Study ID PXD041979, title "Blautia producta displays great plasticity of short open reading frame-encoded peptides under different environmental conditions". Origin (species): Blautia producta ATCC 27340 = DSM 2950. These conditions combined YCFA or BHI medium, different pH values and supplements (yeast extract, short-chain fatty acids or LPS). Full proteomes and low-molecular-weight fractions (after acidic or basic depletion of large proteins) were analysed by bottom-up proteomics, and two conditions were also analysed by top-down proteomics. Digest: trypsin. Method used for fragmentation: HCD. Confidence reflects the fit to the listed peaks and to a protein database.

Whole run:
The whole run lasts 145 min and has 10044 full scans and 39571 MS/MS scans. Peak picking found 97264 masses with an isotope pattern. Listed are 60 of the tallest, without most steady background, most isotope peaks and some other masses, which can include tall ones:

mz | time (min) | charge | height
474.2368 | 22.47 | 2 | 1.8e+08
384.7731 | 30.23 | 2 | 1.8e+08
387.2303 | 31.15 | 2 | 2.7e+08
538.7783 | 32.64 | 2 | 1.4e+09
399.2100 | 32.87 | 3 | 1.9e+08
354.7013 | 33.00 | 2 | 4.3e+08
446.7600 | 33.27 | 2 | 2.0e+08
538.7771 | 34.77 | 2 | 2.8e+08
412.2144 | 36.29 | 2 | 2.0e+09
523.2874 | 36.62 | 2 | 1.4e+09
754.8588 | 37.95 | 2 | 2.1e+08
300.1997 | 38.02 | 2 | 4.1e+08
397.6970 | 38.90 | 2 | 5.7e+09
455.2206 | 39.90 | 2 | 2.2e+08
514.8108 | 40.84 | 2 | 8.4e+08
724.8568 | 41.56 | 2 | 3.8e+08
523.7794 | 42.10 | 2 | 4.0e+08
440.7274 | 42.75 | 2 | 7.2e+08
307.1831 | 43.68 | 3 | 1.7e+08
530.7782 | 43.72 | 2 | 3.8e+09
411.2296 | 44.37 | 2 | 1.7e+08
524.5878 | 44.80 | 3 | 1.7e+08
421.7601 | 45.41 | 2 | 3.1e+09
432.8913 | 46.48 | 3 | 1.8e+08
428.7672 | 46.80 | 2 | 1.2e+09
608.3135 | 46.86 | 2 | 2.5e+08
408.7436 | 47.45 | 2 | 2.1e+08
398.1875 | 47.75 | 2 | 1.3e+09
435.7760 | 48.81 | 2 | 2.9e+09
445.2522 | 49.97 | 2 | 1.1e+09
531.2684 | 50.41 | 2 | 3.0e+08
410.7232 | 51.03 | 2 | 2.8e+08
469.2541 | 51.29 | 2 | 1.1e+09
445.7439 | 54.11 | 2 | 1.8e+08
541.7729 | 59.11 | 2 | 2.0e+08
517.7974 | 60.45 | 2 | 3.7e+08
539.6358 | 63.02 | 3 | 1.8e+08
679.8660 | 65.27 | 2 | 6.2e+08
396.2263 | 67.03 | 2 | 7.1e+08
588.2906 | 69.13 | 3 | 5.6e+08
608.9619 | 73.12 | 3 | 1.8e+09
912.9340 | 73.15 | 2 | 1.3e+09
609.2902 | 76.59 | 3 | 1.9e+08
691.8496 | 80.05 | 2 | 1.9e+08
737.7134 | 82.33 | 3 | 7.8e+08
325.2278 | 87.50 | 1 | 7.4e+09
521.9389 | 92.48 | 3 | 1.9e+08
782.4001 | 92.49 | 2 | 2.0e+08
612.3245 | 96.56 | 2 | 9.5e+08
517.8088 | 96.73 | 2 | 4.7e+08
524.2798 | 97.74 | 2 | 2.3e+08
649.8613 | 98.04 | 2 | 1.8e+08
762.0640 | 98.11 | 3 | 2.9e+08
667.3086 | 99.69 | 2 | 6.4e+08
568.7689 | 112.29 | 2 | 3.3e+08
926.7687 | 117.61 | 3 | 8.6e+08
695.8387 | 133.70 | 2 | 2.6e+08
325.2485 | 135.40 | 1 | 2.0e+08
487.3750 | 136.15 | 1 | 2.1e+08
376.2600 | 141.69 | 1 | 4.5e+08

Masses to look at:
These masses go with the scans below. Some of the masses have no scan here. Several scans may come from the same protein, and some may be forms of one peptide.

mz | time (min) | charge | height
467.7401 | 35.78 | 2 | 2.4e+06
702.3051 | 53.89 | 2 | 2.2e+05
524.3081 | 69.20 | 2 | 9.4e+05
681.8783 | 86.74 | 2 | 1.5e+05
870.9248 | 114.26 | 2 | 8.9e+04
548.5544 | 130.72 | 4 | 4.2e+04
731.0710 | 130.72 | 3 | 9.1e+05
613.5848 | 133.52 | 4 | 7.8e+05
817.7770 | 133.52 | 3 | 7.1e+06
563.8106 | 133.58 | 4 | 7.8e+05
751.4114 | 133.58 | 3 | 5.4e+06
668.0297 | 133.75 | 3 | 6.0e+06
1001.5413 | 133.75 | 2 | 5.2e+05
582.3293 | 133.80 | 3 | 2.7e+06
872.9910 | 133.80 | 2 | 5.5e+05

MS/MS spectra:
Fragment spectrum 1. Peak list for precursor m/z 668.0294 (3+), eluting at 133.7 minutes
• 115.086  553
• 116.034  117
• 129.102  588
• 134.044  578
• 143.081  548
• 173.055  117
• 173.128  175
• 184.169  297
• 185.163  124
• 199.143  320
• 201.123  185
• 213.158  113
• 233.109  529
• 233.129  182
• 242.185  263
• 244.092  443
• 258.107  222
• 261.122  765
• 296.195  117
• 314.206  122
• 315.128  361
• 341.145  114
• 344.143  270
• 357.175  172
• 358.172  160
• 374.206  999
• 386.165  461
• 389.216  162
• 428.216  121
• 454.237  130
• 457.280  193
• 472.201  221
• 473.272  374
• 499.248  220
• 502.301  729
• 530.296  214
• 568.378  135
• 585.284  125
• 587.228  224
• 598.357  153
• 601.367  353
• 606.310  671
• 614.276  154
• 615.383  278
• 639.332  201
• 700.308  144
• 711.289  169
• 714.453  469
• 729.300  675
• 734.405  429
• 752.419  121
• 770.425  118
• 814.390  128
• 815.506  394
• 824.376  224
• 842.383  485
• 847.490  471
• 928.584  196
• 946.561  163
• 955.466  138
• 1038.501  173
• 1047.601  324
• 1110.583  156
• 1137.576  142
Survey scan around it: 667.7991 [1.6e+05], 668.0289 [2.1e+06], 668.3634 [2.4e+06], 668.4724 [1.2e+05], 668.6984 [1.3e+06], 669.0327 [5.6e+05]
Annotation: [(115.086, "a2"), (116.034, "y1-H2O"), (134.044, "y1"), (143.081, "b2"), (173.055, "int DG"), (173.128, "int TV-CO"), (185.163, "int VL-CO"), (201.123, "int TV"), (213.158, "int VL"), (233.109, "y2"), (233.129, "int PY-CO"), (242.185, "int LK"), (244.092, "int ADG"), (258.107, "b3"), (261.122, "int PY"), (296.195, "int LTV-H2O"), (314.206, "int LTV"), (315.128, "b4"), (344.143, "int LDD"), (357.175, "int DGAL"), (358.172, "a5"), (374.206, "int PYL"), (386.165, "b5"), (389.216, "int KPY"), (473.272, "int PYLV"), (499.248, "b6"), (502.301, "int LKPY"), (606.310, "y5"), (614.276, "b7"), (711.289, "b8-H2O"), (729.300, "b8"), (734.405, "y6"), (752.419, "y13^2"), (814.390, "a9"), (824.376, "b9-H2O"), (842.383, "b9"), (847.490, "y7"), (946.561, "y8"), (955.466, "b10"), (1038.501, "b11-H2O"), (1047.601, "y9"), (1137.576, "b12-H2O")]
Putative IDs:
#1 AADGALDDILTVLKPYLVD: 99%
Source protein: HPr family phosphocarrier protein (GXM18_20570, A0ABX6JC16)

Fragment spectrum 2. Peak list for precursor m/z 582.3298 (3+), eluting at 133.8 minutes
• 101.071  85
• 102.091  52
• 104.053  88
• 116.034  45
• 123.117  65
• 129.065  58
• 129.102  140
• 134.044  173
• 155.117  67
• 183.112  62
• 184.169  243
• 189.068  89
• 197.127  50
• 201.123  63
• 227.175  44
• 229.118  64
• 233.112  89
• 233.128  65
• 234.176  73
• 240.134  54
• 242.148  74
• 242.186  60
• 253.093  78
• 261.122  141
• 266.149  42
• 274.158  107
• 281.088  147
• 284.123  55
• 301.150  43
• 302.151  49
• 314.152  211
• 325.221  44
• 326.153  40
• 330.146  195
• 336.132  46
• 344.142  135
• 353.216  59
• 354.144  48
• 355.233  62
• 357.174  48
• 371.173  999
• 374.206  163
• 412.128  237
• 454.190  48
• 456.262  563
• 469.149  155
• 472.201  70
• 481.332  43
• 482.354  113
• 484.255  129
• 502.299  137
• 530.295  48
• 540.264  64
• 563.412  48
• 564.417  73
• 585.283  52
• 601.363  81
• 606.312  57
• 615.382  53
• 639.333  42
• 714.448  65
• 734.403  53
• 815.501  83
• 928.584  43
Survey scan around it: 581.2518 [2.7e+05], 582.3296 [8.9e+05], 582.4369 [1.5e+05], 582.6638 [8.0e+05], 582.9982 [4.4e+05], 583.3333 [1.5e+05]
Relative to scan 1, the neutral mass is about 257.10 Da lighter. Shared peaks include scan 1's y1, y2, y5 and y6. Shifted by that mass: scan 1's b5 to 129.065 (b2 here), b6 to 242.148 (b3 here), b7 to 357.174 (b4 here), b8 to 472.201 (b5 here), b9 to 585.283 (b6 here).
Annotation: [(101.071, "a2"), (116.034, "y1-H2O"), (129.065, "b2"), (134.044, "y1"), (233.112, "y2"), (242.148, "b3"), (357.174, "b4"), (454.190, "b5-H2O"), (472.201, "b5"), (585.283, "b6"), (606.312, "y5"), (734.403, "y6")]
Putative IDs:
#1 GALDDILTVLKPYLVD: 90%
Source protein: HPr family phosphocarrier protein (GXM18_20570, A0ABX6JC16)

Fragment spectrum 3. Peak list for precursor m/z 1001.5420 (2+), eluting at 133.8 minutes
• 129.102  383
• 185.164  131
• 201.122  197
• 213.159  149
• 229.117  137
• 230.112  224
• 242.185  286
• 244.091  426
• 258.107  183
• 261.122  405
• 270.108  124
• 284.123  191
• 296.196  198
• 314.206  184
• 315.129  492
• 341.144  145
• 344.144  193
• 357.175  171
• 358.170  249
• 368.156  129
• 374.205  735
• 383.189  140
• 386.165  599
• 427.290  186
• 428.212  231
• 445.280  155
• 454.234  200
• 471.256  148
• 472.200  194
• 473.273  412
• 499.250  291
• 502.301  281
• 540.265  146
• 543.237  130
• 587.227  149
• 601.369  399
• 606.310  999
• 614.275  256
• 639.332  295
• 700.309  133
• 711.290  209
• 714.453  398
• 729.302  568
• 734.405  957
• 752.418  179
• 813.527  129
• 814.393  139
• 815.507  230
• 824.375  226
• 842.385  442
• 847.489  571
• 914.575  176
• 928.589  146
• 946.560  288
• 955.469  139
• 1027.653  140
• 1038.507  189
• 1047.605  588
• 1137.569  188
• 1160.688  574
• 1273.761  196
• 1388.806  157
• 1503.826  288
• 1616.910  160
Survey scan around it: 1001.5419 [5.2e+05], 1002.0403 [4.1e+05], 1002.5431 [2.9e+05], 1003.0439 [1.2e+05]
The same neutral mass as scan 1, at another charge and at about the same time. Recurring here: that scan's b9, b10, y5, y6, y7, y8, y9 and y13^2.
Annotation: [(185.164, "int VL-CO"), (201.122, "int TV"), (213.159, "int VL"), (229.117, "int LD"), (230.112, "a3"), (242.185, "int LK"), (244.091, "int ADG"), (258.107, "b3"), (261.122, "int PY"), (296.196, "int LTV-H2O"), (314.206, "int LTV"), (315.129, "b4"), (344.144, "int LDD"), (357.175, "int DGAL"), (358.170, "a5"), (368.156, "b5-H2O"), (374.205, "int PYL"), (386.165, "b5"), (427.290, "int ILTV"), (471.256, "a6"), (473.273, "int PYLV"), (499.250, "b6"), (502.301, "int LKPY"), (606.310, "y5"), (614.275, "b7"), (711.290, "b8-H2O"), (729.302, "b8"), (734.405, "y6"), (752.418, "y13^2"), (814.393, "a9"), (824.375, "b9-H2O"), (842.385, "b9"), (847.489, "y7"), (946.560, "y8"), (955.469, "b10"), (1038.507, "b11-H2O"), (1047.605, "y9"), (1137.569, "b12-H2O"), (1160.688, "y10"), (1273.761, "y11"), (1388.806, "y12"), (1503.826, "y13"), (1616.910, "y14")]
Putative IDs:
#1 AADGALDDILTVLKPYLVD: 99%
Source protein: HPr family phosphocarrier protein (GXM18_20570, A0ABX6JC16)

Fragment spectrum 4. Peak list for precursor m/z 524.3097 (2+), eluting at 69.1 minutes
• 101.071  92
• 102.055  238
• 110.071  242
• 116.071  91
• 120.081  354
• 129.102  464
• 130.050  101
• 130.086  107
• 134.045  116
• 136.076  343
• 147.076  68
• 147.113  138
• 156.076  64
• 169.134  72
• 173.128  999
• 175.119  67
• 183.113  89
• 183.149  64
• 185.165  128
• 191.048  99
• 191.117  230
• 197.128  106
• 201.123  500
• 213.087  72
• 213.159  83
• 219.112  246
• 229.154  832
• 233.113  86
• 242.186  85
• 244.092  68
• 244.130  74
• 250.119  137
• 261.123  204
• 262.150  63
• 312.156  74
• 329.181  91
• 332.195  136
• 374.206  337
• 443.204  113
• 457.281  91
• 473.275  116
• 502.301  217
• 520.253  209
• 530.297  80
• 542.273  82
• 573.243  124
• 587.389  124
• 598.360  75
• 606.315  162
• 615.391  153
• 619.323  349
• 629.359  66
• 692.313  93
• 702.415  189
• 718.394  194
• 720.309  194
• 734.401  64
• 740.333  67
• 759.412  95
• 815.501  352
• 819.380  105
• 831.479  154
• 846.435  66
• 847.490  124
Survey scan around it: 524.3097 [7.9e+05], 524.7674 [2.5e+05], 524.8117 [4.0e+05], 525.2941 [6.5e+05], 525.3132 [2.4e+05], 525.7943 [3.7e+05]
Against scan 2, this peptide measures about 697.36 Da lighter. Shared peaks include scan 2's y1, y2, y5 and y6.
Annotation: [(134.045, "y1"), (136.076, "Y immonium"), (173.128, "a2"), (183.113, "b2-H2O"), (201.123, "b2"), (233.113, "y2"), (374.206, "int PYL"), (473.275, "int PYLV"), (502.301, "int LKPY"), (606.315, "y5"), (702.415, "b6"), (734.401, "y6"), (815.501, "b7"), (847.490, "y7")]
Putative IDs:
#1 TVLKPYLVD: 99%
Source protein: HPr family phosphocarrier protein (GXM18_20570, A0ABX6JC16)

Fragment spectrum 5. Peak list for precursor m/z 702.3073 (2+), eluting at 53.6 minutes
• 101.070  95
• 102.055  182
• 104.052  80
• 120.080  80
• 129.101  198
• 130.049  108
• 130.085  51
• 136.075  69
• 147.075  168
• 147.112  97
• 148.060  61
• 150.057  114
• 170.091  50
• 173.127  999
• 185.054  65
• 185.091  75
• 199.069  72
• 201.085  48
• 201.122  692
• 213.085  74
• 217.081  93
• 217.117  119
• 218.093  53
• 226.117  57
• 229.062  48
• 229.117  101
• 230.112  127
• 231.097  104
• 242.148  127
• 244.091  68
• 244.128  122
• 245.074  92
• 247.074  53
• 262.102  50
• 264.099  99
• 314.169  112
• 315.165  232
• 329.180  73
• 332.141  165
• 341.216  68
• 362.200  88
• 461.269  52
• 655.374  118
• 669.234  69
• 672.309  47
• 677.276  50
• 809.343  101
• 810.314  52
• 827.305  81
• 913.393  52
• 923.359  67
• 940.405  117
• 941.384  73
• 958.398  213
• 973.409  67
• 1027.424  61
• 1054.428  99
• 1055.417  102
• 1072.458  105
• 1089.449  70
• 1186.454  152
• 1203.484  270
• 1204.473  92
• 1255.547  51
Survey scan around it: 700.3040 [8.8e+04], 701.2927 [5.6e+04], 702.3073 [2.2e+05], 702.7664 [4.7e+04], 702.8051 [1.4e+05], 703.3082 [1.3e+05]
Annotation: [(104.052, "M immonium"), (150.057, "y1"), (173.127, "a2"), (201.122, "b2"), (247.074, "y2-NH3"), (264.099, "y2"), (315.165, "b3"), (329.180, "int TIN"), (672.309, "y6"), (941.384, "y9-NH3"), (958.398, "y9"), (1027.424, "b10"), (1089.449, "y10"), (1186.454, "y11-NH3"), (1203.484, "y11")]
Putative IDs:
#1 TVNMGDNHGTINM: 95%
Source protein: CopG family transcriptional regulator (GXM18_18890, A0ABX6JB59)

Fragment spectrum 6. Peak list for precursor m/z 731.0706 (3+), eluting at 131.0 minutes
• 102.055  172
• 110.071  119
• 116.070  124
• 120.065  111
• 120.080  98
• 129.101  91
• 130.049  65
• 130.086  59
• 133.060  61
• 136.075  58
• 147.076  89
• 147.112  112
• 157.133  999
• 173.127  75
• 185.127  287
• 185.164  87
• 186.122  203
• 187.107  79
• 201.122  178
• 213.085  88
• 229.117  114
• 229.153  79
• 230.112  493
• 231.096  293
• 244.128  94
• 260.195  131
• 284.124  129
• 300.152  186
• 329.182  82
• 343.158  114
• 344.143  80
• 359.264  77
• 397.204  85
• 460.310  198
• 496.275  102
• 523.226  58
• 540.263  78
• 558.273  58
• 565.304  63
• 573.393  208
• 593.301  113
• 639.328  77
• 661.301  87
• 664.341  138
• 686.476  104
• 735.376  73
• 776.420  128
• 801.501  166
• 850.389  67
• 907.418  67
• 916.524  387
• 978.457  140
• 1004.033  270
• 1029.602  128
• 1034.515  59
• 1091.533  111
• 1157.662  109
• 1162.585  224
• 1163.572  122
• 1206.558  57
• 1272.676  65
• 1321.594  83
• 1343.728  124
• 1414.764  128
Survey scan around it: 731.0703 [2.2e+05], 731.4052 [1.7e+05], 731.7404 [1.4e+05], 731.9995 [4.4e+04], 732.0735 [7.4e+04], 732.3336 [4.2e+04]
Annotation: [(110.071, "H immonium"), (129.101, "y1-H2O"), (130.086, "y1-NH3"), (147.112, "y1"), (157.133, "a2"), (173.127, "int TV-CO"), (185.127, "b2"), (201.122, "int TV"), (229.117, "int ID"), (260.195, "y2"), (300.152, "b3"), (343.158, "int DLN"), (344.143, "int LDD"), (359.264, "y3"), (460.310, "y4"), (573.393, "y5"), (686.476, "y6"), (776.420, "y15^2"), (801.501, "y7"), (916.524, "y8"), (1004.033, "y19^2"), (1029.602, "y9"), (1034.515, "b10"), (1091.533, "b11"), (1157.662, "y11"), (1162.585, "b12"), (1272.676, "y12"), (1343.728, "y13"), (1414.764, "y14")]
Putative IDs:
#1 AIDLNIHAADGALDDILTVLK: 99%
Source protein: HPr family phosphocarrier protein (GXM18_20570, A0ABX6JC16)

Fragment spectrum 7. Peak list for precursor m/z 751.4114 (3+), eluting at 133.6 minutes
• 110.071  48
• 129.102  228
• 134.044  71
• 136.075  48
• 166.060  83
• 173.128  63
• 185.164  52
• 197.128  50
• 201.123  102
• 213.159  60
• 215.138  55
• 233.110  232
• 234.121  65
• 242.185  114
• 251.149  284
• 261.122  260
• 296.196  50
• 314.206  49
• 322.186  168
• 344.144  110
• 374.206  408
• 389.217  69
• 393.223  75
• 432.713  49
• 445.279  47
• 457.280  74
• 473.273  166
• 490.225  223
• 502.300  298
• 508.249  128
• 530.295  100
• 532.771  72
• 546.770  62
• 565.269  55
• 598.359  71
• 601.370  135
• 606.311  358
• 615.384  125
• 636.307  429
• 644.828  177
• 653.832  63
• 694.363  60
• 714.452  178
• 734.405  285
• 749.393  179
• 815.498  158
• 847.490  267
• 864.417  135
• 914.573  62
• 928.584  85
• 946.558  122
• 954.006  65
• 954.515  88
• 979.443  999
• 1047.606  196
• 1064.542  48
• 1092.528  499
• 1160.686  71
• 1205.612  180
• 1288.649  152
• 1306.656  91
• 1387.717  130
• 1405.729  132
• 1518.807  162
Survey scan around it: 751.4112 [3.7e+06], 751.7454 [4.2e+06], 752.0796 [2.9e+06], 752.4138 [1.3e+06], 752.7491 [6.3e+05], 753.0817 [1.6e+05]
Compared with scan 3, this peptide measures about 250.14 Da heavier. The peaks in common include that scan's y5, y6, y7, y8, y9 and y10. Moved by the same mass: scan 3's b3 to 508.249 (b5 here), b4 to 565.269 (b6 here), b5 to 636.307 (b7 here), b6 to 749.393 (b8 here), b7 to 864.417 (b9 here).
Annotation: [(110.071, "H immonium"), (134.044, "y1"), (136.075, "Y immonium"), (173.128, "int TV-CO"), (185.164, "int VL-CO"), (197.128, "int LT-H2O"), (201.123, "int TV"), (213.159, "int VL"), (215.138, "int LT"), (233.110, "y2"), (242.185, "int LK"), (251.149, "b2"), (261.122, "int PY"), (296.196, "int LTV-H2O"), (314.206, "int LTV"), (322.186, "b3"), (344.144, "int LDD"), (374.206, "int PYL"), (389.217, "int KPY"), (393.223, "b4"), (432.713, "b9^2"), (473.273, "int PYLV"), (490.225, "b10^2"), (502.300, "int LKPY"), (508.249, "b5"), (546.770, "b11^2"), (565.269, "b6"), (606.311, "y5"), (636.307, "b7"), (644.828, "b13-H2O^2"), (653.832, "b13^2"), (694.363, "b14-H2O^2"), (734.405, "y6"), (749.393, "b8"), (847.490, "y7"), (864.417, "b9"), (946.558, "y8"), (954.006, "b18^2"), (954.515, "b18^2 isotope"), (979.443, "b10"), (1047.606, "y9"), (1092.528, "b11"), (1160.686, "y10"), (1205.612, "b12"), (1288.649, "b13-H2O"), (1306.656, "b13"), (1387.717, "b14-H2O"), (1405.729, "b14"), (1518.807, "b15")]
Putative IDs:
#1 IHAADGALDDILTVLKPYLVD: 99%
Source protein: HPr family phosphocarrier protein (GXM18_20570, A0ABX6JC16)

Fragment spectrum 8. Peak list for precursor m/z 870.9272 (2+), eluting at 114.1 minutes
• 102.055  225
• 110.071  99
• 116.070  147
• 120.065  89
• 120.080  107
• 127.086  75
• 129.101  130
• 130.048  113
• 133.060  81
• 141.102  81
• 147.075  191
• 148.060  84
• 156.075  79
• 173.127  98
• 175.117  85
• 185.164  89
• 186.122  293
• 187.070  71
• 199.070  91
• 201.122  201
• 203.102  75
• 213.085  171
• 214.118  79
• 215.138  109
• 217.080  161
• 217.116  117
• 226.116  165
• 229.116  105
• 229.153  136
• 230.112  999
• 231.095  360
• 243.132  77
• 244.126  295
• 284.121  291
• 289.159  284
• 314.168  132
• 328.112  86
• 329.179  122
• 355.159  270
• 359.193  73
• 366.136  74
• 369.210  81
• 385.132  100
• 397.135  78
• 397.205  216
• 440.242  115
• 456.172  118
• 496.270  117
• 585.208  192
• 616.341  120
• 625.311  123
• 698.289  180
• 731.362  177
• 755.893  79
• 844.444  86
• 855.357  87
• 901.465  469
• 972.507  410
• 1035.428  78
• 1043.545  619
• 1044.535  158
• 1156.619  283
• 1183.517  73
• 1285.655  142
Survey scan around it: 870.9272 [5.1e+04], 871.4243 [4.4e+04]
Annotation: [(102.055, "E immonium"), (175.117, "y1"), (226.116, "int PGA"), (289.159, "y2"), (314.168, "int AEI"), (328.112, "b3"), (355.159, "int PGAE"), (385.132, "b4"), (456.172, "b5"), (585.208, "b6"), (616.341, "y5"), (698.289, "b7"), (731.362, "y6"), (755.893, "y15^2"), (844.444, "y7"), (901.465, "y8"), (972.507, "y9"), (1043.545, "y10"), (1156.619, "y11"), (1285.655, "y12")]
Putative IDs:
#1 DDPGAEIAAGIDLVDNR: 99%
Source protein: 4-hydroxy-tetrahydrodipicolinate reductase (dapB, A0ABX6J7I7)

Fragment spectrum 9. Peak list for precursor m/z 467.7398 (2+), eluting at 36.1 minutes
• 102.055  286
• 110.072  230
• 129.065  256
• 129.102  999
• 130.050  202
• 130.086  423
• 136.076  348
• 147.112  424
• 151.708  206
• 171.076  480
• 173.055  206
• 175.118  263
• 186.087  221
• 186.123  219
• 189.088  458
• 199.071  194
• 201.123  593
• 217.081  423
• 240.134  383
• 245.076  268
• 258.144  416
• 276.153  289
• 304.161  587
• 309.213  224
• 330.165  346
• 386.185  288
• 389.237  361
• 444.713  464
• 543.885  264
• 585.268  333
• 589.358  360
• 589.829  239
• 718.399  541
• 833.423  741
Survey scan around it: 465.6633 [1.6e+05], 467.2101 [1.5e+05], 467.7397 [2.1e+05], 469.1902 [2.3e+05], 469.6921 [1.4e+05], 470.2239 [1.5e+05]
Annotation: [(102.055, "E immonium"), (129.102, "y1-H2O"), (130.086, "y1-NH3"), (147.112, "y1"), (189.088, "a2"), (199.071, "b2-H2O"), (217.081, "b2"), (258.144, "y2-H2O"), (276.153, "y2"), (330.165, "int ESI"), (389.237, "y3"), (589.358, "y5"), (718.399, "y6"), (833.423, "y7")]
Putative IDs:
#1 TDESIIEK: 99%
Source protein: CopG family transcriptional regulator (GXM18_18890, A0ABX6JB59)

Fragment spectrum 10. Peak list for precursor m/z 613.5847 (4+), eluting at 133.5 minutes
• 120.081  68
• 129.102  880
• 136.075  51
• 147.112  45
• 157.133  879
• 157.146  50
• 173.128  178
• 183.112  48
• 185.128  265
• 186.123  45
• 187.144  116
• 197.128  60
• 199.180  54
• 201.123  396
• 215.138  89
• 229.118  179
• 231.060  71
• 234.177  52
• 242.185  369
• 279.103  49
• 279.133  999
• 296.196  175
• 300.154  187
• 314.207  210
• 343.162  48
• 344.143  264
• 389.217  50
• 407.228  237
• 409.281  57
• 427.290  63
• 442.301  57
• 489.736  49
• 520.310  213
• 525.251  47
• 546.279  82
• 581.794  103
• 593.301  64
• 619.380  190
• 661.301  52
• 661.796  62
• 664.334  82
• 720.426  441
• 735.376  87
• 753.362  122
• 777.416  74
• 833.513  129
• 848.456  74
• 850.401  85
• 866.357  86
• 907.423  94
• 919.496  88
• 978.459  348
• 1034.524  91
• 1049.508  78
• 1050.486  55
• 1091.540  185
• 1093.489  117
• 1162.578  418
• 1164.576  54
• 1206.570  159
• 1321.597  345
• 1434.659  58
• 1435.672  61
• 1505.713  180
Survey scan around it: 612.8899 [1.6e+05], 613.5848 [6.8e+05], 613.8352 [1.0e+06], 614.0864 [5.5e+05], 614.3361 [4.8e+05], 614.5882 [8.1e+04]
Relative to scan 6, the neutral mass is about 260.12 Da heavier. Recurring here: scan 6's b2, b3, b10, b11 and b12. Shifted by that mass: that scan's y1 to 407.228 (y3 here), y2 to 520.310 (y4 here), y3 to 619.380 (y5 here), y4 to 720.426 (y6 here), y5 to 833.513 (y7 here).
Annotation: [(136.075, "Y immonium"), (157.133, "a2"), (173.128, "int TV-CO"), (183.112, "int TV-H2O"), (185.128, "b2"), (187.144, "int LT-CO"), (197.128, "int LT-H2O"), (201.123, "int TV"), (215.138, "int LT"), (229.118, "int ID"), (231.060, "int DD"), (242.185, "int LK"), (279.133, "y2"), (296.196, "int LTV-H2O"), (300.154, "b3"), (314.207, "int LTV"), (343.162, "int DLN"), (344.143, "int LDD"), (389.217, "b7^2"), (407.228, "y3"), (427.290, "int ILTV"), (442.301, "int TVLK"), (520.310, "y4"), (546.279, "b11^2"), (581.794, "b12^2"), (619.380, "y5"), (720.426, "y6"), (753.362, "b15^2"), (777.416, "b7"), (833.513, "y7"), (848.456, "b8"), (919.496, "b9"), (1034.524, "b10"), (1091.540, "b11"), (1162.578, "b12"), (1505.713, "b15")]
Putative IDs:
#1 AIDLNIHAADGALDDILTVLKPY: 99%
Source protein: HPr family phosphocarrier protein (GXM18_20570, A0ABX6JC16)

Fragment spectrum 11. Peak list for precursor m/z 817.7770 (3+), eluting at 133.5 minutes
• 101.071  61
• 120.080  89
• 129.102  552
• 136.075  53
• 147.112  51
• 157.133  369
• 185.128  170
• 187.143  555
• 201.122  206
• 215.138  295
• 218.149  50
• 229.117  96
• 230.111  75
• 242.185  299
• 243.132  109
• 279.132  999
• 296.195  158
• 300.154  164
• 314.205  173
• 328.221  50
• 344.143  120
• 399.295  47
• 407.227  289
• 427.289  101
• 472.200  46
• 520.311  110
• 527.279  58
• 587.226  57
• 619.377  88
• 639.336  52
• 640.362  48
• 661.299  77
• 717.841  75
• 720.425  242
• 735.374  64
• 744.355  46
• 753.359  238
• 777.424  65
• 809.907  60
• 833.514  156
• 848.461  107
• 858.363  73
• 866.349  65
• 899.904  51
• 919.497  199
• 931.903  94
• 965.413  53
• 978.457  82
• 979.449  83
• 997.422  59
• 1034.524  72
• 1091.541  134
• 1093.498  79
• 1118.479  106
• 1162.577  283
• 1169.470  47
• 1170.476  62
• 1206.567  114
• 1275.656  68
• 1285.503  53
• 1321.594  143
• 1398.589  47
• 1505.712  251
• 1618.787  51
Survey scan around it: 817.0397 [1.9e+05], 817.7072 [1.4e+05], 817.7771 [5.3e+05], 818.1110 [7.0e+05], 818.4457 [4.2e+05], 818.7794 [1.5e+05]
Same neutral mass as scan 10, in a different charge state and at about the same time. The peaks in common include that scan's b15, b15^2, y2, y3, y4, y5, y6 and y7.
Annotation: [(136.075, "Y immonium"), (157.133, "a2"), (185.128, "b2"), (187.143, "int LT-CO"), (201.122, "int TV"), (215.138, "int LT"), (229.117, "int ID"), (242.185, "int LK"), (279.132, "y2"), (296.195, "int LTV-H2O"), (300.154, "b3"), (314.205, "int LTV"), (328.221, "int ILT"), (344.143, "int LDD"), (407.227, "y3"), (427.289, "int ILTV"), (520.311, "y4"), (527.279, "b5"), (619.377, "y5"), (640.362, "b6"), (720.425, "y6"), (744.355, "b15-H2O^2"), (753.359, "b15^2"), (777.424, "b7"), (809.907, "b16^2"), (833.514, "y7"), (848.461, "b8"), (919.497, "b9"), (1034.524, "b10"), (1091.541, "b11"), (1162.577, "b12"), (1275.656, "b13"), (1505.712, "b15"), (1618.787, "b16")]
Putative IDs:
#1 AIDLNIHAADGALDDILTVLKPY: 99%
Source protein: HPr family phosphocarrier protein (GXM18_20570, A0ABX6JC16)

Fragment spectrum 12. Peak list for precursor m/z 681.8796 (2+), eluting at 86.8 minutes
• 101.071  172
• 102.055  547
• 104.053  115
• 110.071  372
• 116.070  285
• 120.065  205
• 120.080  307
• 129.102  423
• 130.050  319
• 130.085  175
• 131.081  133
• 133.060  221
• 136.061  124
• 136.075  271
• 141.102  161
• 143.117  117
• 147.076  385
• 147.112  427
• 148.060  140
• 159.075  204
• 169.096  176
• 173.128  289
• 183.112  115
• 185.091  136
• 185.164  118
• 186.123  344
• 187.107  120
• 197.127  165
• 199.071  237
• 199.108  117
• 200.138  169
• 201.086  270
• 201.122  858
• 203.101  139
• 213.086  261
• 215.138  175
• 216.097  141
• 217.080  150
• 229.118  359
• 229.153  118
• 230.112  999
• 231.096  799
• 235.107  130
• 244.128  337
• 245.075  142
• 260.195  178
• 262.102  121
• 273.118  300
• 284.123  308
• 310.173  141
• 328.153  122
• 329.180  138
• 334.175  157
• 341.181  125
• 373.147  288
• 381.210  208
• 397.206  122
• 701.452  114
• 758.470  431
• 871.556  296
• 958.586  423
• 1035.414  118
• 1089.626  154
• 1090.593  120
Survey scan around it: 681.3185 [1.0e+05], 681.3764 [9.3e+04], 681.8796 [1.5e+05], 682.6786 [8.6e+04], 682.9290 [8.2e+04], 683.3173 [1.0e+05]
Annotation: [(104.053, "M immonium"), (129.102, "y1-H2O"), (130.085, "y1-NH3"), (131.081, "a2"), (147.112, "y1"), (159.075, "b2"), (260.195, "y2"), (273.118, "b3"), (701.452, "y6"), (758.470, "y7"), (871.556, "y8"), (958.586, "y9"), (1089.626, "y10")]
Putative IDs:
#1 SANMSLGINTLLK picked at isotope +1: 99%
Source protein: 4-hydroxy-tetrahydrodipicolinate reductase (dapB, A0ABX6J7I7)

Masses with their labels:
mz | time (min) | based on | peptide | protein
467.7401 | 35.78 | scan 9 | TDESIIEK | CopG family transcriptional regulator (A0ABX6JB59)
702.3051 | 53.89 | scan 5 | TVNMGDNHGTINM | CopG family transcriptional regulator (A0ABX6JB59)
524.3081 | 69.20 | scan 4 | TVLKPYLVD | HPr family phosphocarrier protein (A0ABX6JC16)
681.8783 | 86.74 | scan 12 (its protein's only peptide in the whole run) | SANMSLGINTLLK picked at isotope +1 | dapB (rests on one peptide)
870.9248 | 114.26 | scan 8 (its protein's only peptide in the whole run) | DDPGAEIAAGIDLVDNR | dapB (rests on one peptide)
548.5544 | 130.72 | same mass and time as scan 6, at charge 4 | AIDLNIHAADGALDDILTVLK | HPr family phosphocarrier protein (A0ABX6JC16)
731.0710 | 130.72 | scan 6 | AIDLNIHAADGALDDILTVLK | HPr family phosphocarrier protein (A0ABX6JC16)
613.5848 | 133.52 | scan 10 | AIDLNIHAADGALDDILTVLKPY | HPr family phosphocarrier protein (A0ABX6JC16)
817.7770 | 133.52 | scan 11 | AIDLNIHAADGALDDILTVLKPY | HPr family phosphocarrier protein (A0ABX6JC16)
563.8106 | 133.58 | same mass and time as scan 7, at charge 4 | IHAADGALDDILTVLKPYLVD | HPr family phosphocarrier protein (A0ABX6JC16)
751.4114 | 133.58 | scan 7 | IHAADGALDDILTVLKPYLVD | HPr family phosphocarrier protein (A0ABX6JC16)
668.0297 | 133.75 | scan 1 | AADGALDDILTVLKPYLVD | HPr family phosphocarrier protein (A0ABX6JC16)
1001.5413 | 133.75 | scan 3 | AADGALDDILTVLKPYLVD | HPr family phosphocarrier protein (A0ABX6JC16)
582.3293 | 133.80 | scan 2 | GALDDILTVLKPYLVD | HPr family phosphocarrier protein (A0ABX6JC16)
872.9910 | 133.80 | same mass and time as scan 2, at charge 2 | GALDDILTVLKPYLVD | HPr family phosphocarrier protein (A0ABX6JC16)

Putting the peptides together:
- Scans 1, 2, 3, 4, 6, 7, 10 and 11: 6 peptides of HPr family phosphocarrier protein (GXM18_20570, A0ABX6JC16). These scans cover residues 53-78 of its 78 residues.
- Scans 5 and 9: 2 peptides of CopG family transcriptional regulator (GXM18_18890, A0ABX6JB59). These scans cover residues 12-19 and 57-69 of its 69 residues.
- Scans 8 and 12: 2 peptides of 4-hydroxy-tetrahydrodipicolinate reductase (dapB, A0ABX6J7I7). These scans cover residues 23-39 and 109-121 of its 252 residues.